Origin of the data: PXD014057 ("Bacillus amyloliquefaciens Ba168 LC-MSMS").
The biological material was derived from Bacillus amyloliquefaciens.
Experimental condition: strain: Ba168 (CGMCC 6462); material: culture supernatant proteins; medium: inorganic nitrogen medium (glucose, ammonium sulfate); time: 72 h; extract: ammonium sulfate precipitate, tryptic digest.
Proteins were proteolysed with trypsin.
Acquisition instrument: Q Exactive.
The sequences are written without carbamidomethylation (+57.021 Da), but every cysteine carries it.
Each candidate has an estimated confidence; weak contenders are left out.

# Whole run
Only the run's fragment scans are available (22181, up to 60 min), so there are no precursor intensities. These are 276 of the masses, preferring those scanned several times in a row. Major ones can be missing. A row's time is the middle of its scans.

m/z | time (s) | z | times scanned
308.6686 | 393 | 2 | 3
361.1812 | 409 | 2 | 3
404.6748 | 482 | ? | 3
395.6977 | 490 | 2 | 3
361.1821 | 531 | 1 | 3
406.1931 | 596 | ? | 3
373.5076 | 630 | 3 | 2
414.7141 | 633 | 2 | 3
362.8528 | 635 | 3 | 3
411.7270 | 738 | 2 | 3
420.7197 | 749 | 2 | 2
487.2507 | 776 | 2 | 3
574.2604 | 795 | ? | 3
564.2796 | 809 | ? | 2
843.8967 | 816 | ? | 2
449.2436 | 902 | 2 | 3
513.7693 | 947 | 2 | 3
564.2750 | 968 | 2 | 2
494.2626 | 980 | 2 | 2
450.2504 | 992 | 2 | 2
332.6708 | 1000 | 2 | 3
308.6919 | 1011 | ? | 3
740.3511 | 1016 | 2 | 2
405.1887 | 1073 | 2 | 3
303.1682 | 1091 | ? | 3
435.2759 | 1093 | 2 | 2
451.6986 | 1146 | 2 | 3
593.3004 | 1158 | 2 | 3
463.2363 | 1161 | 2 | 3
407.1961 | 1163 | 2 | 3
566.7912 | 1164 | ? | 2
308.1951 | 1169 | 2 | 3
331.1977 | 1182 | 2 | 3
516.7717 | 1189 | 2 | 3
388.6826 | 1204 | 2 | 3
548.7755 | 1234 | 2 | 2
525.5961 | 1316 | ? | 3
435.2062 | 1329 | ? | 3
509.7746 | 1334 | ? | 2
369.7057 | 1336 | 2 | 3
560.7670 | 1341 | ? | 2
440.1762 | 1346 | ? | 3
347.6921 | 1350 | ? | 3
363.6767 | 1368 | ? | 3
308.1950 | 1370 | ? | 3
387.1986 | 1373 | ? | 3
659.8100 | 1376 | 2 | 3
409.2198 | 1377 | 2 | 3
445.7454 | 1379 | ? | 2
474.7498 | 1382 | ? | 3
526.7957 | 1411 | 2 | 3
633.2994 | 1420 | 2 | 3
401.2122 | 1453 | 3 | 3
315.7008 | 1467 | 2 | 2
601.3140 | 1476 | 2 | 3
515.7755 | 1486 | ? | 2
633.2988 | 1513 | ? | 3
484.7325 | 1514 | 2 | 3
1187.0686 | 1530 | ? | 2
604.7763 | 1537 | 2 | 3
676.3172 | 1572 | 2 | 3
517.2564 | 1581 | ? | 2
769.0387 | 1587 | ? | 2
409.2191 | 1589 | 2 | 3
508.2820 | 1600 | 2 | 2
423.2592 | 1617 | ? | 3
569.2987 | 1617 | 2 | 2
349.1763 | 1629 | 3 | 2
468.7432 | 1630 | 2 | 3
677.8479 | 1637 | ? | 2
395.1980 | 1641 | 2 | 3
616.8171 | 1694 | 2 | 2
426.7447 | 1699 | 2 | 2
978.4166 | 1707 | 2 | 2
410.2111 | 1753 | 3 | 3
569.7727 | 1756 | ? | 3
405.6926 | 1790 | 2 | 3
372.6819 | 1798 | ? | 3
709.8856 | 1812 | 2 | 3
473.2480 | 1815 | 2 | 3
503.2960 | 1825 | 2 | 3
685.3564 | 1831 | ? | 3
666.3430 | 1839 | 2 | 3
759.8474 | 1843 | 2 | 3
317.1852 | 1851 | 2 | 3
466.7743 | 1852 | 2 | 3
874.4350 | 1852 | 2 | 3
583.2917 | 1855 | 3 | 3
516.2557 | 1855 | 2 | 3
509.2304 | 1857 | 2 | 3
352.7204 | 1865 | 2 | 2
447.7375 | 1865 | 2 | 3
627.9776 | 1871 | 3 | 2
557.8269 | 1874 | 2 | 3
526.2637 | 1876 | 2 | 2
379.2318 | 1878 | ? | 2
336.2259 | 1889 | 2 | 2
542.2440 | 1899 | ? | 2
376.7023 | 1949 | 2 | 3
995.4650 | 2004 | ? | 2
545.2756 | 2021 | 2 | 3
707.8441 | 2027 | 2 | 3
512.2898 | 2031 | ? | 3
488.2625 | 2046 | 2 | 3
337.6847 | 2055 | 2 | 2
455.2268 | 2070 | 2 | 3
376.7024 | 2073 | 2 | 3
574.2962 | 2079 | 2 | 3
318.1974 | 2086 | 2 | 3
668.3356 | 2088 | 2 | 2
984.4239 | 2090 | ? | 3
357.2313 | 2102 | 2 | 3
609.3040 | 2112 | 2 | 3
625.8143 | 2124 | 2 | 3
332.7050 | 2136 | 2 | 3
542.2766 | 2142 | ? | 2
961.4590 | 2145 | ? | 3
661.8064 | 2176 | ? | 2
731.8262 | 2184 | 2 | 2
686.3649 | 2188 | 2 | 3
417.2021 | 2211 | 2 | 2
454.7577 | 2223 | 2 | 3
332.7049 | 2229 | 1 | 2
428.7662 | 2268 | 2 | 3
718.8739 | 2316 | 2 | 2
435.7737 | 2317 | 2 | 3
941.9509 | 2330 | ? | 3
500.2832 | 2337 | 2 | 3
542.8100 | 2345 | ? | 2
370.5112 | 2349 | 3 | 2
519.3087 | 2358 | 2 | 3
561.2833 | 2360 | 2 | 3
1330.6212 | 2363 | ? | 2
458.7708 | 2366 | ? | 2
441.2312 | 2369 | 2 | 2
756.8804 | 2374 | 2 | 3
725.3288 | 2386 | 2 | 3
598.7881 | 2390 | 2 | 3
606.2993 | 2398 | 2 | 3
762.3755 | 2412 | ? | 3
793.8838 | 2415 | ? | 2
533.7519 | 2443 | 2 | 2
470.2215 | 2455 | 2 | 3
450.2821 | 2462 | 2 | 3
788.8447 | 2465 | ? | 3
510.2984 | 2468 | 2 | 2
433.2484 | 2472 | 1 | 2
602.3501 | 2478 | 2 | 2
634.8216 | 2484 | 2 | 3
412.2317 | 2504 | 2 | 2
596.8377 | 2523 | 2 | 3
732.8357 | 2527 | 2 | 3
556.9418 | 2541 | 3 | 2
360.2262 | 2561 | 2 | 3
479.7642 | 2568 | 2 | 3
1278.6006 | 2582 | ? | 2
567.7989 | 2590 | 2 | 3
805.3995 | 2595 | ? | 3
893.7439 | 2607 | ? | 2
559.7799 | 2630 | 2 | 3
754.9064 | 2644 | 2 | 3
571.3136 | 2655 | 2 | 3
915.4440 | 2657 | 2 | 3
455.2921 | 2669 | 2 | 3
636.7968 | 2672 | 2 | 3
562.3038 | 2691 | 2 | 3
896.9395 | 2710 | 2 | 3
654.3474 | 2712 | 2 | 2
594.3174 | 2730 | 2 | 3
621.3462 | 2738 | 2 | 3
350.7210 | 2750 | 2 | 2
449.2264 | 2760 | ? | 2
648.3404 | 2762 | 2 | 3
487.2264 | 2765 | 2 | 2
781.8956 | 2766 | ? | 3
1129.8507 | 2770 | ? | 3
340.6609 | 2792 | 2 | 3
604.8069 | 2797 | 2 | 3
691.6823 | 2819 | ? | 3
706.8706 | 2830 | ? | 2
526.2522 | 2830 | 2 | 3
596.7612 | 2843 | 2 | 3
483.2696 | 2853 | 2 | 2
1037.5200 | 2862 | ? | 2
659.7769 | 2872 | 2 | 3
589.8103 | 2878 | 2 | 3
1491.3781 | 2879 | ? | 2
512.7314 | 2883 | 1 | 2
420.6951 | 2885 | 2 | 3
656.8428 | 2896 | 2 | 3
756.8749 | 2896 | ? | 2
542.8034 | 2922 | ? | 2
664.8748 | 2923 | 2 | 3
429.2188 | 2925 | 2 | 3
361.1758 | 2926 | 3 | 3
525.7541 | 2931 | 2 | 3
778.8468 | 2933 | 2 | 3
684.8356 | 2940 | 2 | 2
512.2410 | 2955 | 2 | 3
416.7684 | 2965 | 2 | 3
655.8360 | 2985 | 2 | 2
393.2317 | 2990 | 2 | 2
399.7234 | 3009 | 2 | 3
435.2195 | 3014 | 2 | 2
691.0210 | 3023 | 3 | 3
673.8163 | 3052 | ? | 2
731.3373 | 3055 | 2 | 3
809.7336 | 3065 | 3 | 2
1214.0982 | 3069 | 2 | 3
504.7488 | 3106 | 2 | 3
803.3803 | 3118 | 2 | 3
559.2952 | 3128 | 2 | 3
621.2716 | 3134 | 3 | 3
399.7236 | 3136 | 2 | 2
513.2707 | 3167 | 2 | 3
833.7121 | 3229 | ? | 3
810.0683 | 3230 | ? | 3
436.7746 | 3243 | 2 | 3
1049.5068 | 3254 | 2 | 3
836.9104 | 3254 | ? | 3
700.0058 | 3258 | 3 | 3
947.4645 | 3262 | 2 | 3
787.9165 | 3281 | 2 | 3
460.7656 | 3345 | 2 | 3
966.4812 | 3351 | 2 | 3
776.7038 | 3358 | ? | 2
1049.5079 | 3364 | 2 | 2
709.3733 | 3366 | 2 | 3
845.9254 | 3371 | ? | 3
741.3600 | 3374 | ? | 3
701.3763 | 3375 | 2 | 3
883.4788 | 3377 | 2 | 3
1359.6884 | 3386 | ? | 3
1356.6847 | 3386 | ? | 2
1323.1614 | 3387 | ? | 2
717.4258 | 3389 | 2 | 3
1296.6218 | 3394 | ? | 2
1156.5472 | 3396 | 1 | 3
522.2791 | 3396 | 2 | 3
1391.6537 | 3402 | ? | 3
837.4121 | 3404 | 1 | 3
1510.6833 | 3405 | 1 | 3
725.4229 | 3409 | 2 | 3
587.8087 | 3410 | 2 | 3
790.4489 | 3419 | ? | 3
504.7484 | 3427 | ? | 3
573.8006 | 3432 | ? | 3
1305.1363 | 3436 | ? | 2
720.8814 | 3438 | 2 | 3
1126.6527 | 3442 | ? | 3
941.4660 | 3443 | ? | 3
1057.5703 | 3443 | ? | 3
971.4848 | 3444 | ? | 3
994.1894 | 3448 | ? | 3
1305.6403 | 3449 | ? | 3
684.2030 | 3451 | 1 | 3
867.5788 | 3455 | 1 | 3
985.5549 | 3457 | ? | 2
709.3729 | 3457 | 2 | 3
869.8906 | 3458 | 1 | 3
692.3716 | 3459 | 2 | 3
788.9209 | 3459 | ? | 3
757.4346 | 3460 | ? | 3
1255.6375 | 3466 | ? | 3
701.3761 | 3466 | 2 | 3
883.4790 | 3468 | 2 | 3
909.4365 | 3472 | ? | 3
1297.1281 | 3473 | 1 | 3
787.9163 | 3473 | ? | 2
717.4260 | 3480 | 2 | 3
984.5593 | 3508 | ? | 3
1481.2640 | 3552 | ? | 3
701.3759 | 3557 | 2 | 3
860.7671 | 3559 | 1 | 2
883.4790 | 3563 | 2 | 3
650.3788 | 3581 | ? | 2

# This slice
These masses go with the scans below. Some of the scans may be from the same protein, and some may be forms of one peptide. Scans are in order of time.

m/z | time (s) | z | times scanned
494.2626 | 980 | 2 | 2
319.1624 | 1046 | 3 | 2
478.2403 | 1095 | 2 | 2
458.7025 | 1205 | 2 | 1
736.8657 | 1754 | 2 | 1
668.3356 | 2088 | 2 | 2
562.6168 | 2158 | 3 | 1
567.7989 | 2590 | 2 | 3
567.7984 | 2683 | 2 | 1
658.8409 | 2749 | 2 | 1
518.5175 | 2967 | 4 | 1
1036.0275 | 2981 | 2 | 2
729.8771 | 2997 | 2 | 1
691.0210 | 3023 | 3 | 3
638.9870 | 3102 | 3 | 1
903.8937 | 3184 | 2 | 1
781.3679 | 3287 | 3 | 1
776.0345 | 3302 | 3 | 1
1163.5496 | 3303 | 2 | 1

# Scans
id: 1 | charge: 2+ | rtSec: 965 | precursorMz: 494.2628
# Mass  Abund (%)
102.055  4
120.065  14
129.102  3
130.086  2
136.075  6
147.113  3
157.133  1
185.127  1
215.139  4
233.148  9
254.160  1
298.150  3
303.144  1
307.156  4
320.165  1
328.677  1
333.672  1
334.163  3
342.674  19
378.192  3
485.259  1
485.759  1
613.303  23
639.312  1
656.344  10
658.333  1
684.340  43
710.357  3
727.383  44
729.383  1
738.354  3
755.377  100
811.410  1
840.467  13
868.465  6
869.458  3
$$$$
Proposed peptide: RPTGSNAAIT 98%
From: Endo-1,4-beta-xylanase (xynA, E0YL13)
Fragment matches:
120.065: y1
233.148: y2
254.160: b2
613.303: b6
307.156: b6²⁺
684.340: b7
342.674: b7²⁺
755.377: b8
378.192: b8²⁺
868.465: b9
102.055: y1-H2O
215.139: y2-H2O
298.150: b6-H2O²⁺
333.672: b7-H2O²⁺
334.163: b7-NH3²⁺
738.354: b8-NH3
656.344: a7
727.383: a8
840.467: a9
485.259: precursor-H2O²⁺
157.133: internal AI-CO
185.127: internal AI
485.759: precursor-H2O²⁺+i

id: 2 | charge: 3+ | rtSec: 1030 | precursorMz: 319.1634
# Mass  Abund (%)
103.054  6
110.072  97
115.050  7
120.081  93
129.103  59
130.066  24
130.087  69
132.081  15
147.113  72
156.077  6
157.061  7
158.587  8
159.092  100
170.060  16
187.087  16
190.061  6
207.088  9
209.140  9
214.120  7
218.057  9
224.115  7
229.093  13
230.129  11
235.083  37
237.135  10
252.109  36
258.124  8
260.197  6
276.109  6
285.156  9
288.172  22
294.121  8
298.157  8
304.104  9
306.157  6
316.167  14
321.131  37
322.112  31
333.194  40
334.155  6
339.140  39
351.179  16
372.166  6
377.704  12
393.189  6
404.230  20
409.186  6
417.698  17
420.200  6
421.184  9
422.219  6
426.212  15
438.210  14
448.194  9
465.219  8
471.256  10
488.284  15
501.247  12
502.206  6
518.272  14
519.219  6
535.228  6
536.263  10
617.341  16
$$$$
Proposed peptide: SNHVNAWK 99%
From: Endo-1,4-beta-xylanase (xynA, E0YL13)
Fragment matches:
147.113: y1
333.194: y2
404.230: y3
518.272: y4
617.341: y5
377.704: y6²⁺
339.140: b3
438.210: b4
129.103: y1-H2O
130.087: y1-NH3
316.167: y2-NH3
158.587: y2-NH3²⁺
501.247: y4-NH3
426.212: y7-NH3²⁺
321.131: b3-H2O
322.112: b3-NH3
420.200: b4-H2O
421.184: b4-NH3
535.228: b5-NH3
209.140: internal HV-CO
214.120: internal VN
224.115: internal NH-CO
230.129: internal AW-CO
237.135: internal HV
252.109: internal NH
258.124: internal AW
285.156: internal VNA
351.179: internal NHV
372.166: internal NAW
465.219: internal NHVN
110.072: imm(H)
159.092: imm(W)

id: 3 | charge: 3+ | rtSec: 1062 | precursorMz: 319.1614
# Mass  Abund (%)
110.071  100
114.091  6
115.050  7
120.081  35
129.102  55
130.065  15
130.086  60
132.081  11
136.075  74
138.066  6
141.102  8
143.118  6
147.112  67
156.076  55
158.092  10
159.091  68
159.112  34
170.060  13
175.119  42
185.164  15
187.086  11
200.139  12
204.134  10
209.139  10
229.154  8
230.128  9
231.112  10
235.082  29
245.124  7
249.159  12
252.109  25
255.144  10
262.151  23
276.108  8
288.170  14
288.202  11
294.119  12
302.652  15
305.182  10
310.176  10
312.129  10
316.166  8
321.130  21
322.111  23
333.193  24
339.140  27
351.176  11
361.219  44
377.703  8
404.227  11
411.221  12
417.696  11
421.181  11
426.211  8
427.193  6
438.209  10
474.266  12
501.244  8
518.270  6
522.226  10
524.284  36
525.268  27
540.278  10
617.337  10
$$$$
The same precursor as scan 2. The peaks in common include scan 2's b3, b4, y1, y2, y3, y4, y5 and y6²⁺.
Proposed peptide: SNHVNAWK 90%
From: Endo-1,4-beta-xylanase (xynA, E0YL13)
Fragment matches:
147.112: y1
333.193: y2
404.227: y3
518.270: y4
617.337: y5
377.703: y6²⁺
339.140: b3
438.209: b4
129.102: y1-H2O
130.086: y1-NH3
316.166: y2-NH3
501.244: y4-NH3
426.211: y7-NH3²⁺
321.130: b3-H2O
322.111: b3-NH3
421.181: b4-NH3
351.176: internal NHV
110.071: imm(H)
159.091: imm(W)

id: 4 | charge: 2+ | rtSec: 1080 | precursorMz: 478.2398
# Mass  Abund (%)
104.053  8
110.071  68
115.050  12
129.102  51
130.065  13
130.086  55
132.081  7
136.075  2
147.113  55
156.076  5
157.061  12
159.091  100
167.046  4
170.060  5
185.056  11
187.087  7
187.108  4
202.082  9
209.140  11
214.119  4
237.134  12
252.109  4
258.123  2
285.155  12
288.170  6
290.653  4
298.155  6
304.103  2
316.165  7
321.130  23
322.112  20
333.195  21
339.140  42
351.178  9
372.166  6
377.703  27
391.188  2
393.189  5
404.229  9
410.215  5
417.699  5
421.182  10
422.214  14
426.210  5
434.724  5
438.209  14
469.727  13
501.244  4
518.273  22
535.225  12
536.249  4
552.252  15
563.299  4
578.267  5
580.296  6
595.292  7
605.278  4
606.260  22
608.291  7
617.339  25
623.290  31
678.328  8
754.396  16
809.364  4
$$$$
Same neutral mass as scan 3, in a different charge state and at about the same time. Shared peaks include scan 3's b3, b4, y1, y2, y3, y4, y5 and y6²⁺.
Proposed peptide: SNHVNAWK 99%
From: Endo-1,4-beta-xylanase (xynA, E0YL13)
Fragment matches:
147.113: y1
333.195: y2
404.229: y3
518.273: y4
617.339: y5
754.396: y6
377.703: y6²⁺
434.724: y7²⁺
202.082: b2
339.140: b3
438.209: b4
552.252: b5
623.290: b6
809.364: b7
129.102: y1-H2O
130.086: y1-NH3
316.165: y2-NH3
501.244: y4-NH3
426.210: y7-NH3²⁺
185.056: b2-NH3
321.130: b3-H2O
322.112: b3-NH3
421.182: b4-NH3
535.225: b5-NH3
605.278: b6-H2O
606.260: b6-NH3
410.215: a4
595.292: a6
469.727: precursor-NH3²⁺
209.140: internal HV-CO
214.119: internal VN
237.134: internal HV
252.109: internal NH
258.123: internal AW
285.155: internal VNA
351.178: internal NHV
372.166: internal NAW
422.214: internal HVNA
110.071: imm(H)
159.091: imm(W)

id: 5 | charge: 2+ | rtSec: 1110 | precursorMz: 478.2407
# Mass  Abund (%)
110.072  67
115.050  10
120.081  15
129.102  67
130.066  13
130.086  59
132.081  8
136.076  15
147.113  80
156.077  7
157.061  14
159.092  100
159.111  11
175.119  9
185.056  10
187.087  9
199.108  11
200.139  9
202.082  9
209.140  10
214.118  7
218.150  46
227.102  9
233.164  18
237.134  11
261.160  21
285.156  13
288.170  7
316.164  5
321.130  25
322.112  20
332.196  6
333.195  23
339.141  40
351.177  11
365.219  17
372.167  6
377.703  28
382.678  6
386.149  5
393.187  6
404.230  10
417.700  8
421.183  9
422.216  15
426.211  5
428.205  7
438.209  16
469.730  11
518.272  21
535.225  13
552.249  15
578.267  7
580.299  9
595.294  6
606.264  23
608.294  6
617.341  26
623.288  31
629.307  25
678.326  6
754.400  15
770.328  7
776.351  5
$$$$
The same neutral mass as scan 2, at another charge. Recurring here: that scan's b3, b4, y1, y2, y3, y4, y5 and y6²⁺.
Proposed peptide: SNHVNAWK 99%
From: Endo-1,4-beta-xylanase (xynA, E0YL13)
Fragment matches:
147.113: y1
333.195: y2
404.230: y3
518.272: y4
617.341: y5
754.400: y6
377.703: y6²⁺
202.082: b2
339.141: b3
438.209: b4
552.249: b5
623.288: b6
129.102: y1-H2O
130.086: y1-NH3
316.164: y2-NH3
426.211: y7-NH3²⁺
185.056: b2-NH3
321.130: b3-H2O
322.112: b3-NH3
421.183: b4-NH3
535.225: b5-NH3
606.264: b6-NH3
595.294: a6
469.730: precursor-NH3²⁺
209.140: internal HV-CO
214.118: internal VN
237.134: internal HV
285.156: internal VNA
351.177: internal NHV
372.167: internal NAW
422.216: internal HVNA
110.072: imm(H)
159.092: imm(W)

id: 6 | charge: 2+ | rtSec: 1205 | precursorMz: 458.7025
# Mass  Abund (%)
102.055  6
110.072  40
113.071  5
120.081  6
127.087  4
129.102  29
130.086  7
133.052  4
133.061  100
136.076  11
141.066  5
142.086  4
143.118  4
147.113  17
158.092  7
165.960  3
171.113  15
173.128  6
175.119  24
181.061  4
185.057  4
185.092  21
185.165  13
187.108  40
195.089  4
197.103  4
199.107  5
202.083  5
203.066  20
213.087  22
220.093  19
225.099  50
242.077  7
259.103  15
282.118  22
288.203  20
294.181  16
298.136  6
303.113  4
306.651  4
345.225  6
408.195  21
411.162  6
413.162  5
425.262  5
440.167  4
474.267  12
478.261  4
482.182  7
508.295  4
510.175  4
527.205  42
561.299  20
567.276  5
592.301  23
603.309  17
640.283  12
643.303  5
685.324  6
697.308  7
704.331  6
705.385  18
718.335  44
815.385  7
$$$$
Proposed peptide: SHGMNLGSN 99%
From: Endo-1,4-beta-xylanase (xynA, E0YL13)
Fragment matches:
133.061: y1
220.093: y2
225.099: b2
282.118: b3
413.162: b4
527.205: b5
640.283: b6
697.308: b7
202.083: y2-H2O
203.066: y2-NH3
259.103: y3-H2O
510.175: b5-NH3
197.103: a2
303.113: internal GMN
110.072: imm(H)

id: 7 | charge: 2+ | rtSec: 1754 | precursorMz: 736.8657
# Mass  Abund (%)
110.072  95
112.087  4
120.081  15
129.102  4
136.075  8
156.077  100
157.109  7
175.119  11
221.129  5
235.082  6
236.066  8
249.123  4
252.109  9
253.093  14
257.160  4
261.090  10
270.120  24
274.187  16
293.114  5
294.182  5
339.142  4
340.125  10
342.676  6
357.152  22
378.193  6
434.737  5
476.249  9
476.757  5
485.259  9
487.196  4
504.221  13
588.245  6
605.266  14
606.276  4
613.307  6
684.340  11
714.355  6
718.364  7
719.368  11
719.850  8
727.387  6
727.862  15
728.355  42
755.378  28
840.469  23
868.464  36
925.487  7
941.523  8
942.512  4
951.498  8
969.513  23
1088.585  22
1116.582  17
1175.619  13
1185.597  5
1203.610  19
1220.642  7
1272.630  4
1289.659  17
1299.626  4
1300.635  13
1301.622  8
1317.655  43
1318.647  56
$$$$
Compared with scan 1, this peptide measures about 485.21 Da heavier. Shared peaks include scan 1's b6, b7, b7²⁺, b8, b8²⁺ and b9. Moved by the same mass: scan 1's y1 to 605.266 (y5 here).
Proposed peptide: RPTGSNAAITFSNH 99%
From: Endo-1,4-beta-xylanase (xynA, E0YL13)
Fragment matches:
156.077: y1
270.120: y2
357.152: y3
504.221: y4
605.266: y5
613.307: b6
684.340: b7
342.676: b7²⁺
755.378: b8
378.193: b8²⁺
868.464: b9
434.737: b9²⁺
969.513: b10
485.259: b10²⁺
1116.582: b11
1203.610: b12
1317.655: b13
252.109: y2-H2O
253.093: y2-NH3
339.142: y3-H2O
340.125: y3-NH3
487.196: y4-NH3
588.245: y5-NH3
951.498: b10-H2O
476.249: b10-H2O²⁺
1185.597: b12-H2O
1300.635: b13-NH3
727.387: a8
840.469: a9
941.523: a10
1088.585: a11
1175.619: a12
1289.659: a13
727.862: precursor-H2O²⁺
728.355: precursor-NH3²⁺
221.129: internal TF-CO
249.123: internal TF
110.072: imm(H)
112.087: imm(R-NH3)
120.081: imm(F)
1318.647: b13+i

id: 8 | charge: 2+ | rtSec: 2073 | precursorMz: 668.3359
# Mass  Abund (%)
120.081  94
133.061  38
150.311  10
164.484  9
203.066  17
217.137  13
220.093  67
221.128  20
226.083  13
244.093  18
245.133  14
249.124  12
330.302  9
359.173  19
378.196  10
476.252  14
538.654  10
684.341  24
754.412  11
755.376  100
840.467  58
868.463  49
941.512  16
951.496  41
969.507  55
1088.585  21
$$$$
Against scan 7, this peptide measures about 137.06 Da lighter. The peaks in common include scan 7's b7, b8, b8²⁺, b9 and b10. Moved by the same mass: that scan's y2 to 133.061 (y1 here), y3 to 220.093 (y2 here).
Proposed peptide: RPTGSNAAITFSN 99%
From: Endo-1,4-beta-xylanase (xynA, E0YL13)
Fragment matches:
133.061: y1
220.093: y2
684.341: b7
755.376: b8
378.196: b8²⁺
868.463: b9
969.507: b10
203.066: y2-NH3
951.496: b10-H2O
476.252: b10-H2O²⁺
840.467: a9
941.512: a10
221.128: internal TF-CO
249.124: internal TF
120.081: imm(F)

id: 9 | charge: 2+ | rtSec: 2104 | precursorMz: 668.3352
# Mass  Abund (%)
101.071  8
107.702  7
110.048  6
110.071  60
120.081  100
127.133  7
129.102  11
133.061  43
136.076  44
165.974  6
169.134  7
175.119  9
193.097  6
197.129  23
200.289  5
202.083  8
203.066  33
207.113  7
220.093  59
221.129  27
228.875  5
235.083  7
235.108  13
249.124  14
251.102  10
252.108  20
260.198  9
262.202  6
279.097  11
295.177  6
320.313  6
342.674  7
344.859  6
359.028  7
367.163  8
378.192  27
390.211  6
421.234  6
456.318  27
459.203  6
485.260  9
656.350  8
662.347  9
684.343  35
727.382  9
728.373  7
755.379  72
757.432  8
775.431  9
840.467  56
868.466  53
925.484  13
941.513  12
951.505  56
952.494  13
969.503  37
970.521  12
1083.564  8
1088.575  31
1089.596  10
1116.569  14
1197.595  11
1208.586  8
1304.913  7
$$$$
Same precursor as scan 8. Shared peaks include that scan's b7, b8, b8²⁺, b9, b10, y1 and y2.
Proposed peptide: RPTGSNAAITFSN 99%
From: Endo-1,4-beta-xylanase (xynA, E0YL13)
Fragment matches:
133.061: y1
220.093: y2
367.163: y3
684.343: b7
342.674: b7²⁺
755.379: b8
378.192: b8²⁺
868.466: b9
969.503: b10
485.260: b10²⁺
1116.569: b11
202.083: y2-H2O
203.066: y2-NH3
951.505: b10-H2O
952.494: b10-NH3
656.350: a7
727.382: a8
840.467: a9
941.513: a10
207.113: internal FS-CO
221.129: internal TF-CO
235.108: internal FS
249.124: internal TF
120.081: imm(F)

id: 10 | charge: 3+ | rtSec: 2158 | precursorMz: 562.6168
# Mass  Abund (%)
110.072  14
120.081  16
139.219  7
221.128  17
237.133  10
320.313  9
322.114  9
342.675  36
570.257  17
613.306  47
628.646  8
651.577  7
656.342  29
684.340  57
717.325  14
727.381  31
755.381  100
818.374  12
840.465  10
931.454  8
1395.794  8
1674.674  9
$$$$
Against scan 7, this peptide measures about 213.11 Da heavier. Recurring here: scan 7's b6, b7, b7²⁺ and b8. Shifted by that mass: that scan's y3 to 570.257 (y5 here), y4 to 717.325 (y6 here), y5 to 818.374 (y7 here).
Proposed peptide: RPTGSNAAITFSNHVN 90%
From: Endo-1,4-beta-xylanase (xynA, E0YL13)
Fragment matches:
570.257: y5
717.325: y6
818.374: y7
931.454: y8
613.306: b6
684.340: b7
342.675: b7²⁺
755.381: b8
237.133: b2-NH3
656.342: a7
727.381: a8
110.072: imm(H)
120.081: imm(F)

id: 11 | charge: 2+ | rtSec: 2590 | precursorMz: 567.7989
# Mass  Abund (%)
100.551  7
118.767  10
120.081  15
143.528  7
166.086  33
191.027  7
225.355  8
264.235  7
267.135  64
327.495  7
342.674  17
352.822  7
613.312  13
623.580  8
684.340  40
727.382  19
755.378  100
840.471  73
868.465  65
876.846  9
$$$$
Compared with scan 1, the neutral mass is about 147.07 Da heavier. Shared peaks include scan 1's b6, b7, b7²⁺, b8 and b9. Moved by the same mass: that scan's y1 to 267.135 (y2 here).
Proposed peptide: RPTGSNAAITF 99%
From: Endo-1,4-beta-xylanase (xynA, E0YL13)
Fragment matches:
166.086: y1
267.135: y2
613.312: b6
684.340: b7
342.674: b7²⁺
755.378: b8
868.465: b9
727.382: a8
840.471: a9
120.081: imm(F)

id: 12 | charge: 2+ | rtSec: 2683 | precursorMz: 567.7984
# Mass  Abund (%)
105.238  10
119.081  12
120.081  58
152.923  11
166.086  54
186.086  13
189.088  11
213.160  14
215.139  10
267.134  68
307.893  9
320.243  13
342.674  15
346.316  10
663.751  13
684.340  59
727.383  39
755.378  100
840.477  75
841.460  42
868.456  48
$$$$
Same precursor as scan 11, but 2 min later. Recurring here: that scan's b7, b7²⁺, b8, b9, y1 and y2.
Proposed peptide: RPTGSNAAITF 85%; alternatively something else 15%
From: Endo-1,4-beta-xylanase (xynA, E0YL13)
Fragment matches:
166.086: y1
267.134: y2
684.340: b7
342.674: b7²⁺
755.378: b8
868.456: b9
727.383: a8
186.086: internal NA
215.139: internal IT
120.081: imm(F)

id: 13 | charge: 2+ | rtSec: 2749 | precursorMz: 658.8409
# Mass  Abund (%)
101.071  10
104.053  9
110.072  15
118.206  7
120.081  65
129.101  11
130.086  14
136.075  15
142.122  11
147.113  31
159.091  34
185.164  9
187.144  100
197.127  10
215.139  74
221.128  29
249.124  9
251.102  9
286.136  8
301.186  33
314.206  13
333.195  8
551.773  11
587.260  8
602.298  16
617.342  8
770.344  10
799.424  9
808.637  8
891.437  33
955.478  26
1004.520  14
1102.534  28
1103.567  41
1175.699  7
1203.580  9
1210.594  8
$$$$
Relative to scan 2, this peptide measures about 361.20 Da heavier. Shared peaks include scan 2's y1, y2 and y5. Moved by the same mass: scan 2's b4 to 799.424 (b7 here).
Proposed peptide: ITFSNHVNAWK 99%
From: Endo-1,4-beta-xylanase (xynA, E0YL13)
Fragment matches:
147.113: y1
333.195: y2
617.342: y5
955.478: y8
1102.534: y9
551.773: y9²⁺
1203.580: y10
602.298: y10²⁺
215.139: b2
799.424: b7
129.101: y1-H2O
130.086: y1-NH3
197.127: b2-H2O
187.144: a2
221.128: internal TF-CO
249.124: internal TF
110.072: imm(H)
120.081: imm(F)
159.091: imm(W)

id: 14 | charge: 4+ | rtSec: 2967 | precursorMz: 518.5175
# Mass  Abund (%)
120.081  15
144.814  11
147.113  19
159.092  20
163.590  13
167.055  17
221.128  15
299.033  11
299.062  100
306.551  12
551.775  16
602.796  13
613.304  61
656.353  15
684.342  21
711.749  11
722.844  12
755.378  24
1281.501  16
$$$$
Relative to scan 10, the neutral mass is about 385.21 Da heavier. Shared peaks include scan 10's b6, b7 and b8.
Proposed peptide: RPTGSNAAITFSNHVNAWK 90%
From: Endo-1,4-beta-xylanase (xynA, E0YL13)
Fragment matches:
147.113: y1
551.775: y9²⁺
613.304: b6
684.342: b7
755.378: b8
120.081: imm(F)
159.092: imm(W)

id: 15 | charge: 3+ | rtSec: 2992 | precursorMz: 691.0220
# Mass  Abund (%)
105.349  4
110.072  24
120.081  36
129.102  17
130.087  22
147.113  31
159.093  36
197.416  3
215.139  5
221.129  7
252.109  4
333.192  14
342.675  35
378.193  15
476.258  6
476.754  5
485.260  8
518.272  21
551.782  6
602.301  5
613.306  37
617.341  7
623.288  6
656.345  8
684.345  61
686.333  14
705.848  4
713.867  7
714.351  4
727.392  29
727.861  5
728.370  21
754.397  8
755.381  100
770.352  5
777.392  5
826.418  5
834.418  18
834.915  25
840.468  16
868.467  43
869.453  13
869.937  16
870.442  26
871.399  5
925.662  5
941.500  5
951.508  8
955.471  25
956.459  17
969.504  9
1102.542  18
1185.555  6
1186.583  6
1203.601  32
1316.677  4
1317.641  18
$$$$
Same neutral mass as scan 14, in a different charge state and at about the same time. Recurring here: that scan's b6, b7, b8, y1 and y9²⁺.
Proposed peptide: RPTGSNAAITFSNHVNAWK 99%
From: Endo-1,4-beta-xylanase (xynA, E0YL13)
Fragment matches:
147.113: y1
333.192: y2
518.272: y4
617.341: y5
754.397: y6
955.471: y8
1102.542: y9
551.782: y9²⁺
1316.677: y11
613.306: b6
684.345: b7
342.675: b7²⁺
755.381: b8
378.193: b8²⁺
868.467: b9
969.504: b10
485.260: b10²⁺
1203.601: b12
1317.641: b13
727.861: b14²⁺
777.392: b15²⁺
834.418: b16²⁺
869.937: b17²⁺
129.102: y1-H2O
130.087: y1-NH3
951.508: b10-H2O
476.258: b10-H2O²⁺
1186.583: b12-NH3
656.345: a7
840.468: a9
215.139: internal IT
252.109: internal NH
110.072: imm(H)
120.081: imm(F)
159.093: imm(W)
834.915: b16²⁺+i
870.442: b17²⁺+i

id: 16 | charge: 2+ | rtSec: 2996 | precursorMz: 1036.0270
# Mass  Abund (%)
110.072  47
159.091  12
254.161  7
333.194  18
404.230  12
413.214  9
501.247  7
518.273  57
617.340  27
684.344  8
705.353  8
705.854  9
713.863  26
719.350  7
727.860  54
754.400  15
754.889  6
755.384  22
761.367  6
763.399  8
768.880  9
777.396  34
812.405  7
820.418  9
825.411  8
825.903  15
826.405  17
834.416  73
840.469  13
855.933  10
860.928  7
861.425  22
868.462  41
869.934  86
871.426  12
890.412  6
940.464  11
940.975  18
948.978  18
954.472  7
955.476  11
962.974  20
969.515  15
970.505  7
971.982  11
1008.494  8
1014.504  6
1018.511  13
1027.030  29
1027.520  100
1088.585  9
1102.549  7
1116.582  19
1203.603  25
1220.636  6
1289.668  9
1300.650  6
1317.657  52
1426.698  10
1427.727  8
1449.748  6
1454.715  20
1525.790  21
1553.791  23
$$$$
Same neutral mass as scan 15, at another charge and at about the same time. Recurring here: scan 15's b16²⁺, b17²⁺, y2, y4, y5, y6, y8 and y9.
Proposed peptide: RPTGSNAAITFSNHVNAWK 99%
From: Endo-1,4-beta-xylanase (xynA, E0YL13)
Fragment matches:
333.194: y2
404.230: y3
518.273: y4
617.340: y5
754.400: y6
955.476: y8
1102.549: y9
254.161: b2
684.344: b7
755.384: b8
868.462: b9
969.515: b10
1116.582: b11
1203.603: b12
1317.657: b13
1454.715: b14
727.860: b14²⁺
1553.791: b15
777.396: b15²⁺
834.416: b16²⁺
869.934: b17²⁺
962.974: b18²⁺
501.247: y4-NH3
948.978: y18-H2O²⁺
719.350: b14-NH3²⁺
768.880: b15-NH3²⁺
825.411: b16-H2O²⁺
825.903: b16-NH3²⁺
860.928: b17-H2O²⁺
861.425: b17-NH3²⁺
954.472: b18-NH3²⁺
840.469: a9
1088.585: a11
1289.668: a13
1525.790: a15
1027.030: precursor-H2O²⁺
1027.520: precursor-NH3²⁺
110.072: imm(H)
159.091: imm(W)
826.405: b16-NH3²⁺+i

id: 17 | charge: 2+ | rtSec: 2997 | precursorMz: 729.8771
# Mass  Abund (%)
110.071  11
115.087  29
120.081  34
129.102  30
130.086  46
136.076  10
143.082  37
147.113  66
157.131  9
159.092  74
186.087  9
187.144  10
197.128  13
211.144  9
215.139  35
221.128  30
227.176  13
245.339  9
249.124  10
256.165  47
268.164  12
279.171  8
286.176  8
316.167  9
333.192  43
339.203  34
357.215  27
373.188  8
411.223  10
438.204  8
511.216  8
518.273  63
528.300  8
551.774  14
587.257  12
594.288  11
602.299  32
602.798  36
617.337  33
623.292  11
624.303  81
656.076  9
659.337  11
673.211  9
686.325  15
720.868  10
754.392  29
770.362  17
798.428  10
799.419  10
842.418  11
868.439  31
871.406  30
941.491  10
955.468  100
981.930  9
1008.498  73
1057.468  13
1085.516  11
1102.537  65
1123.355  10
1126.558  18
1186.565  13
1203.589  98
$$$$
Relative to scan 13, the neutral mass is about 142.07 Da heavier. Recurring here: scan 13's y1, y2, y5, y8, y9, y9²⁺, y10 and y10²⁺. Moved by the same mass: scan 13's b2 to 357.215 (b4 here), b7 to 941.491 (b9 here).
Proposed peptide: AAITFSNHVNAWK 99%
From: Endo-1,4-beta-xylanase (xynA, E0YL13)
Fragment matches:
147.113: y1
333.192: y2
518.273: y4
617.337: y5
754.392: y6
868.439: y7
955.468: y8
1102.537: y9
551.774: y9²⁺
1203.589: y10
602.299: y10²⁺
143.082: b2
256.165: b3
357.215: b4
842.418: b8
941.491: b9
1126.558: b11
129.102: y1-H2O
130.086: y1-NH3
316.167: y2-NH3
1085.516: y9-NH3
1186.565: y10-NH3
339.203: b4-H2O
115.087: a2
720.868: precursor-H2O²⁺
186.087: internal NA
187.144: internal IT-CO
197.128: internal IT-H2O
215.139: internal IT
221.128: internal TF-CO
249.124: internal TF
268.164: internal AIT-H2O
286.176: internal AIT
110.071: imm(H)
120.081: imm(F)
159.092: imm(W)
602.798: y10²⁺+i

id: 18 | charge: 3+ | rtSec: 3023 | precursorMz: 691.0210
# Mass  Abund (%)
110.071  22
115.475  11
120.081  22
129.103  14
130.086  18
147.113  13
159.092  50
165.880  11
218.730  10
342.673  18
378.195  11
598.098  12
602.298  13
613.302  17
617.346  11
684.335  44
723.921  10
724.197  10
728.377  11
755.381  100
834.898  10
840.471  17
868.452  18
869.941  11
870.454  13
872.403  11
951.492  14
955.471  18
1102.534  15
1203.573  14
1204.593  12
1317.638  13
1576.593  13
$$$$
Same neutral mass as scan 14, at another charge. Shared peaks include that scan's b6, b7, b8 and y1.
Proposed peptide: RPTGSNAAITFSNHVNAWK 99%
From: Endo-1,4-beta-xylanase (xynA, E0YL13)
Fragment matches:
147.113: y1
617.346: y5
955.471: y8
1102.534: y9
1203.573: y10
613.302: b6
684.335: b7
342.673: b7²⁺
755.381: b8
378.195: b8²⁺
868.452: b9
602.298: b12²⁺
1317.638: b13
869.941: b17²⁺
129.103: y1-H2O
130.086: y1-NH3
951.492: b10-H2O
840.471: a9
110.071: imm(H)
120.081: imm(F)
159.092: imm(W)

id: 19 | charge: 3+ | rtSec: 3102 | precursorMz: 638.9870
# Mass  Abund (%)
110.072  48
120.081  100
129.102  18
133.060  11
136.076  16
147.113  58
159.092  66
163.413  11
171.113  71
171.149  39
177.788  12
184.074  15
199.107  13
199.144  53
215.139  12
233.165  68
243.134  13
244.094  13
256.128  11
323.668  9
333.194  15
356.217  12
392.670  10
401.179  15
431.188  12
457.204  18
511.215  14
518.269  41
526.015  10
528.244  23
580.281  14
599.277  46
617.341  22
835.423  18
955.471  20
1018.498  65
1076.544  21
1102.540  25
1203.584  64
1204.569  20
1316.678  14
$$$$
Relative to scan 16, this peptide measures about 156.10 Da lighter. Shared peaks include that scan's y2, y4, y5, y8 and y9. Shifted by that mass: scan 16's b7 to 528.244 (b6 here), b8 to 599.277 (b7 here).
Proposed peptide: PTGSNAAITFSNHVNAWK 99%
From: Endo-1,4-beta-xylanase (xynA, E0YL13)
Fragment matches:
147.113: y1
333.194: y2
518.269: y4
617.341: y5
955.471: y8
1102.540: y9
1203.584: y10
1316.678: y11
199.107: b2
256.128: b3
457.204: b5
528.244: b6
599.277: b7
129.102: y1-H2O
511.215: b6-NH3
171.113: a2
215.139: internal IT
110.072: imm(H)
120.081: imm(F)
159.092: imm(W)

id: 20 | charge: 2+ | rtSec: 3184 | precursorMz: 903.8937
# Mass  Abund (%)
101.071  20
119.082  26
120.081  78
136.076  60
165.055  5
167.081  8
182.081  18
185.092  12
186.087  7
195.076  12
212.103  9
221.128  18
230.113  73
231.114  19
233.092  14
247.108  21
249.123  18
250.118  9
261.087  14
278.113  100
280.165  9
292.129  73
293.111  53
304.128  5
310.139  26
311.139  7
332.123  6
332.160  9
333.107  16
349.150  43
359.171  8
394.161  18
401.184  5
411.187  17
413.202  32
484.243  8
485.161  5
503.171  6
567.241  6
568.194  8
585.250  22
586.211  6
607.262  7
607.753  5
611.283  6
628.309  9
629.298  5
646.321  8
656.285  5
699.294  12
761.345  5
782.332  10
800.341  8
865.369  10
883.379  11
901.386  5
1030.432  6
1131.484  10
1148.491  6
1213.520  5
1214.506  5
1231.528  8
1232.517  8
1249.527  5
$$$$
Proposed peptide: YNAPSIDGDNTTFTQY 99%
From: Endo-1,4-beta-xylanase (xynA, E0YL13)
Fragment matches:
182.081: y1
310.139: y2
411.187: y3
278.113: b2
349.150: b3
646.321: b6
761.345: b7
1148.491: b11
1249.527: b12
292.129: y2-H2O
293.111: y2-NH3
394.161: y3-NH3
261.087: b2-NH3
332.123: b3-NH3
628.309: b6-H2O
629.298: b6-NH3
1231.528: b12-H2O
250.118: a2
167.081: internal PS-H2O
185.092: internal PS
186.087: internal NA
212.103: internal TQ-H2O
221.128: internal TF-CO
230.113: internal TQ
231.114: internal TF-H2O
249.123: internal TF
413.202: internal PSID
585.250: internal PSIDGD
101.071: imm(Q)
120.081: imm(F)
136.076: imm(Y)

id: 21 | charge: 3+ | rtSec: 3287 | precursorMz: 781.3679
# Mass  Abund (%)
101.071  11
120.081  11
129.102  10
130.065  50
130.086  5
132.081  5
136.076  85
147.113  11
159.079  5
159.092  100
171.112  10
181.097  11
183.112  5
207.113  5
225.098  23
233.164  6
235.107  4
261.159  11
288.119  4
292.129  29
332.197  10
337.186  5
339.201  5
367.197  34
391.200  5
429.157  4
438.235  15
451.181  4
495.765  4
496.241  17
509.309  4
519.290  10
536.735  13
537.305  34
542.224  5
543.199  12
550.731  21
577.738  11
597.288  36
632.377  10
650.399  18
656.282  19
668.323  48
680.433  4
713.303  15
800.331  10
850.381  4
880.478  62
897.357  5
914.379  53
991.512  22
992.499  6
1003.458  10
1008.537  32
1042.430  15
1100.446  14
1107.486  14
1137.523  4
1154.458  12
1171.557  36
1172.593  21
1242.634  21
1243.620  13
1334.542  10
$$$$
Proposed peptide: SHGM(ox)NLGSNWAYQVLATEGYK 99%
From: Endo-1,4-beta-xylanase (xynA, E0YL13)
Fragment matches:
147.113: y1
367.197: y3
496.241: y4
597.288: y5
668.323: y6
880.478: y8
1008.537: y9
1242.634: y11
225.098: b2
429.157: b4
543.199: b5
656.282: b6
713.303: b7
800.331: b8
914.379: b9
1100.446: b10
550.731: b10²⁺
129.102: y1-H2O
130.086: y1-NH3
991.512: y9-NH3
495.765: y9-H2O²⁺
850.381: b9-CH4SO
897.357: b9-NH3
542.224: b10-NH3²⁺
1154.458: b11-NH3
577.738: b11-NH3²⁺
171.112: internal LG
207.113: internal AY-CO
235.107: internal AY
288.119: internal TEG
292.129: internal YQ
391.200: internal YQV
451.181: internal TEGY
101.071: imm(Q)
136.076: imm(Y)
159.092: imm(W)

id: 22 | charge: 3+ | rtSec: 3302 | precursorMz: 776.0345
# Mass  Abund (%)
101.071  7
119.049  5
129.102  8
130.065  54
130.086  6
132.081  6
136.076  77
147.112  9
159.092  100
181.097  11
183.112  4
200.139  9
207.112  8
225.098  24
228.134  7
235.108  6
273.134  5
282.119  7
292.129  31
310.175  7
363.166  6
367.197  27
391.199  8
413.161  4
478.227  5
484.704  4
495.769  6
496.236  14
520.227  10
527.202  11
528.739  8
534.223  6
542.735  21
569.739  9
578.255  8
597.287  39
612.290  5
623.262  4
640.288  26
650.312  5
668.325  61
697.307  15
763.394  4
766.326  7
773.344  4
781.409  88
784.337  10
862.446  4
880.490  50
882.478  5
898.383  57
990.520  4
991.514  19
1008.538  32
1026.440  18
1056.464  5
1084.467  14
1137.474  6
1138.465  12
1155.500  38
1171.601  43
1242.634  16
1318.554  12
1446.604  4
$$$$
Relative to scan 21, this peptide measures about 16.00 Da lighter. Recurring here: scan 21's b2, y1, y3, y4, y5, y6, y9 and y11. Shifted by that mass: scan 21's b4 to 413.161, b5 to 527.202, b6 to 640.288, b7 to 697.307, b8 to 784.337.
Proposed peptide: SHGMNLGSNWAYQVLATEGYK 99%
From: Endo-1,4-beta-xylanase (xynA, E0YL13)
Fragment matches:
147.112: y1
310.175: y2
367.197: y3
496.236: y4
597.287: y5
668.325: y6
781.409: y7
1008.538: y9
1171.601: y10
1242.634: y11
225.098: b2
282.119: b3
413.161: b4
527.202: b5
640.288: b6
697.307: b7
784.337: b8
898.383: b9
1084.467: b10
542.735: b10²⁺
1155.500: b11
578.255: b11²⁺
1318.554: b12
1446.604: b13
773.344: b14²⁺
129.102: y1-H2O
130.086: y1-NH3
478.227: y4-H2O
650.312: y6-H2O
763.394: y7-H2O
990.520: y9-H2O
991.514: y9-NH3
495.769: y9-H2O²⁺
623.262: b6-NH3
766.326: b8-H2O
534.223: b10-NH3²⁺
1137.474: b11-H2O
1138.465: b11-NH3
569.739: b11-NH3²⁺
612.290: a6
1056.464: a10
200.139: internal NL-CO
207.112: internal AY-CO
228.134: internal NL
235.108: internal AY
292.129: internal YQ
363.166: internal AYQ
391.199: internal YQV
101.071: imm(Q)
136.076: imm(Y)
159.092: imm(W)

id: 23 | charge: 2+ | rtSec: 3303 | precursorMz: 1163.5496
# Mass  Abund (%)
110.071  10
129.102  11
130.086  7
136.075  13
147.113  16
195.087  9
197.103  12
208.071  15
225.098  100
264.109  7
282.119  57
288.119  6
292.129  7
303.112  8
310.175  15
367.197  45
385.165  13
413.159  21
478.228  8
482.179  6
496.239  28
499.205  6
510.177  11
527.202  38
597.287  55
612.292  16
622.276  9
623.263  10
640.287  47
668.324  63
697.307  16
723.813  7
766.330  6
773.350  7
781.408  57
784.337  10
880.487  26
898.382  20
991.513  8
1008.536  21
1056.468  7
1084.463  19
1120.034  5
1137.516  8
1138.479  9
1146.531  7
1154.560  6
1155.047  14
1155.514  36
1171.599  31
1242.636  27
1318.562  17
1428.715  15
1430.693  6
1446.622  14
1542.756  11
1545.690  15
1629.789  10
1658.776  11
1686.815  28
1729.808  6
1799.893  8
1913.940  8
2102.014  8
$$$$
Same neutral mass as scan 22, in a different charge state and at about the same time. The peaks in common include that scan's y3, y4, y5, y6, y7, y9, y10 and y11.
Proposed peptide: SHGMNLGSNWAYQVLATEGYK 99%
From: Endo-1,4-beta-xylanase (xynA, E0YL13)
Fragment matches:
147.113: y1
310.175: y2
367.197: y3
496.239: y4
597.287: y5
668.324: y6
781.408: y7
1008.536: y9
1171.599: y10
1242.636: y11
1428.715: y12
1542.756: y13
1629.789: y14
1686.815: y15
1799.893: y16
1913.940: y17
2102.014: y19
1120.034: y20²⁺
225.098: b2
282.119: b3
413.159: b4
527.202: b5
640.287: b6
697.307: b7
784.337: b8
898.382: b9
1084.463: b10
1318.562: b12
1446.622: b13
723.813: b13²⁺
1545.690: b14
773.350: b14²⁺
1658.776: b15
1729.808: b16
129.102: y1-H2O
130.086: y1-NH3
478.228: y4-H2O
991.513: y9-NH3
264.109: b3-H2O
510.177: b5-NH3
622.276: b6-H2O
623.263: b6-NH3
766.330: b8-H2O
1138.479: b11-NH3
197.103: a2
385.165: a4
499.205: a5
612.292: a6
1056.468: a10
195.087: internal HG
288.119: internal TEG
292.129: internal YQ
303.112: internal GMN
110.071: imm(H)
136.075: imm(Y)

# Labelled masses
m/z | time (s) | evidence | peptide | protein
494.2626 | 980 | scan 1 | RPTGSNAAIT | xynA
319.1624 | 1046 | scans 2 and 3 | SNHVNAWK | xynA
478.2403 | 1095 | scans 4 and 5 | SNHVNAWK | xynA
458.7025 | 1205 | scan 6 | SHGMNLGSN | xynA
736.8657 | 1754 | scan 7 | RPTGSNAAITFSNH | xynA
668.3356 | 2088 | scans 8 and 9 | RPTGSNAAITFSN | xynA
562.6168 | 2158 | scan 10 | RPTGSNAAITFSNHVN | xynA
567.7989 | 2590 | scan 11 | RPTGSNAAITF | xynA
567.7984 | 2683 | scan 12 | RPTGSNAAITF | xynA
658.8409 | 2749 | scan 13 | ITFSNHVNAWK | xynA
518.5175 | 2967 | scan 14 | RPTGSNAAITFSNHVNAWK | xynA
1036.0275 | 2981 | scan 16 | RPTGSNAAITFSNHVNAWK | xynA
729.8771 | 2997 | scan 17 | AAITFSNHVNAWK | xynA
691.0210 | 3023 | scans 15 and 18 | RPTGSNAAITFSNHVNAWK | xynA
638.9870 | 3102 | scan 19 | PTGSNAAITFSNHVNAWK | xynA
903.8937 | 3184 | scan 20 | YNAPSIDGDNTTFTQY | xynA
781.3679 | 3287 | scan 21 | SHGM(ox)NLGSNWAYQVLATEGYK | xynA
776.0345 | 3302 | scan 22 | SHGMNLGSNWAYQVLATEGYK | xynA
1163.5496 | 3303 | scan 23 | SHGMNLGSNWAYQVLATEGYK | xynA

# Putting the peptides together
- Scans 1, 2, 3, 4, 5, 6, 7, 8, 9, 10, 11, 12, 13, 14, 15, 16, 17, 18, 19, 20, 21, 22 and 23: 13 peptides of Endo-1,4-beta-xylanase (xynA, E0YL13). These scans cover residues 141-156 and 164-203 of its 213 residues.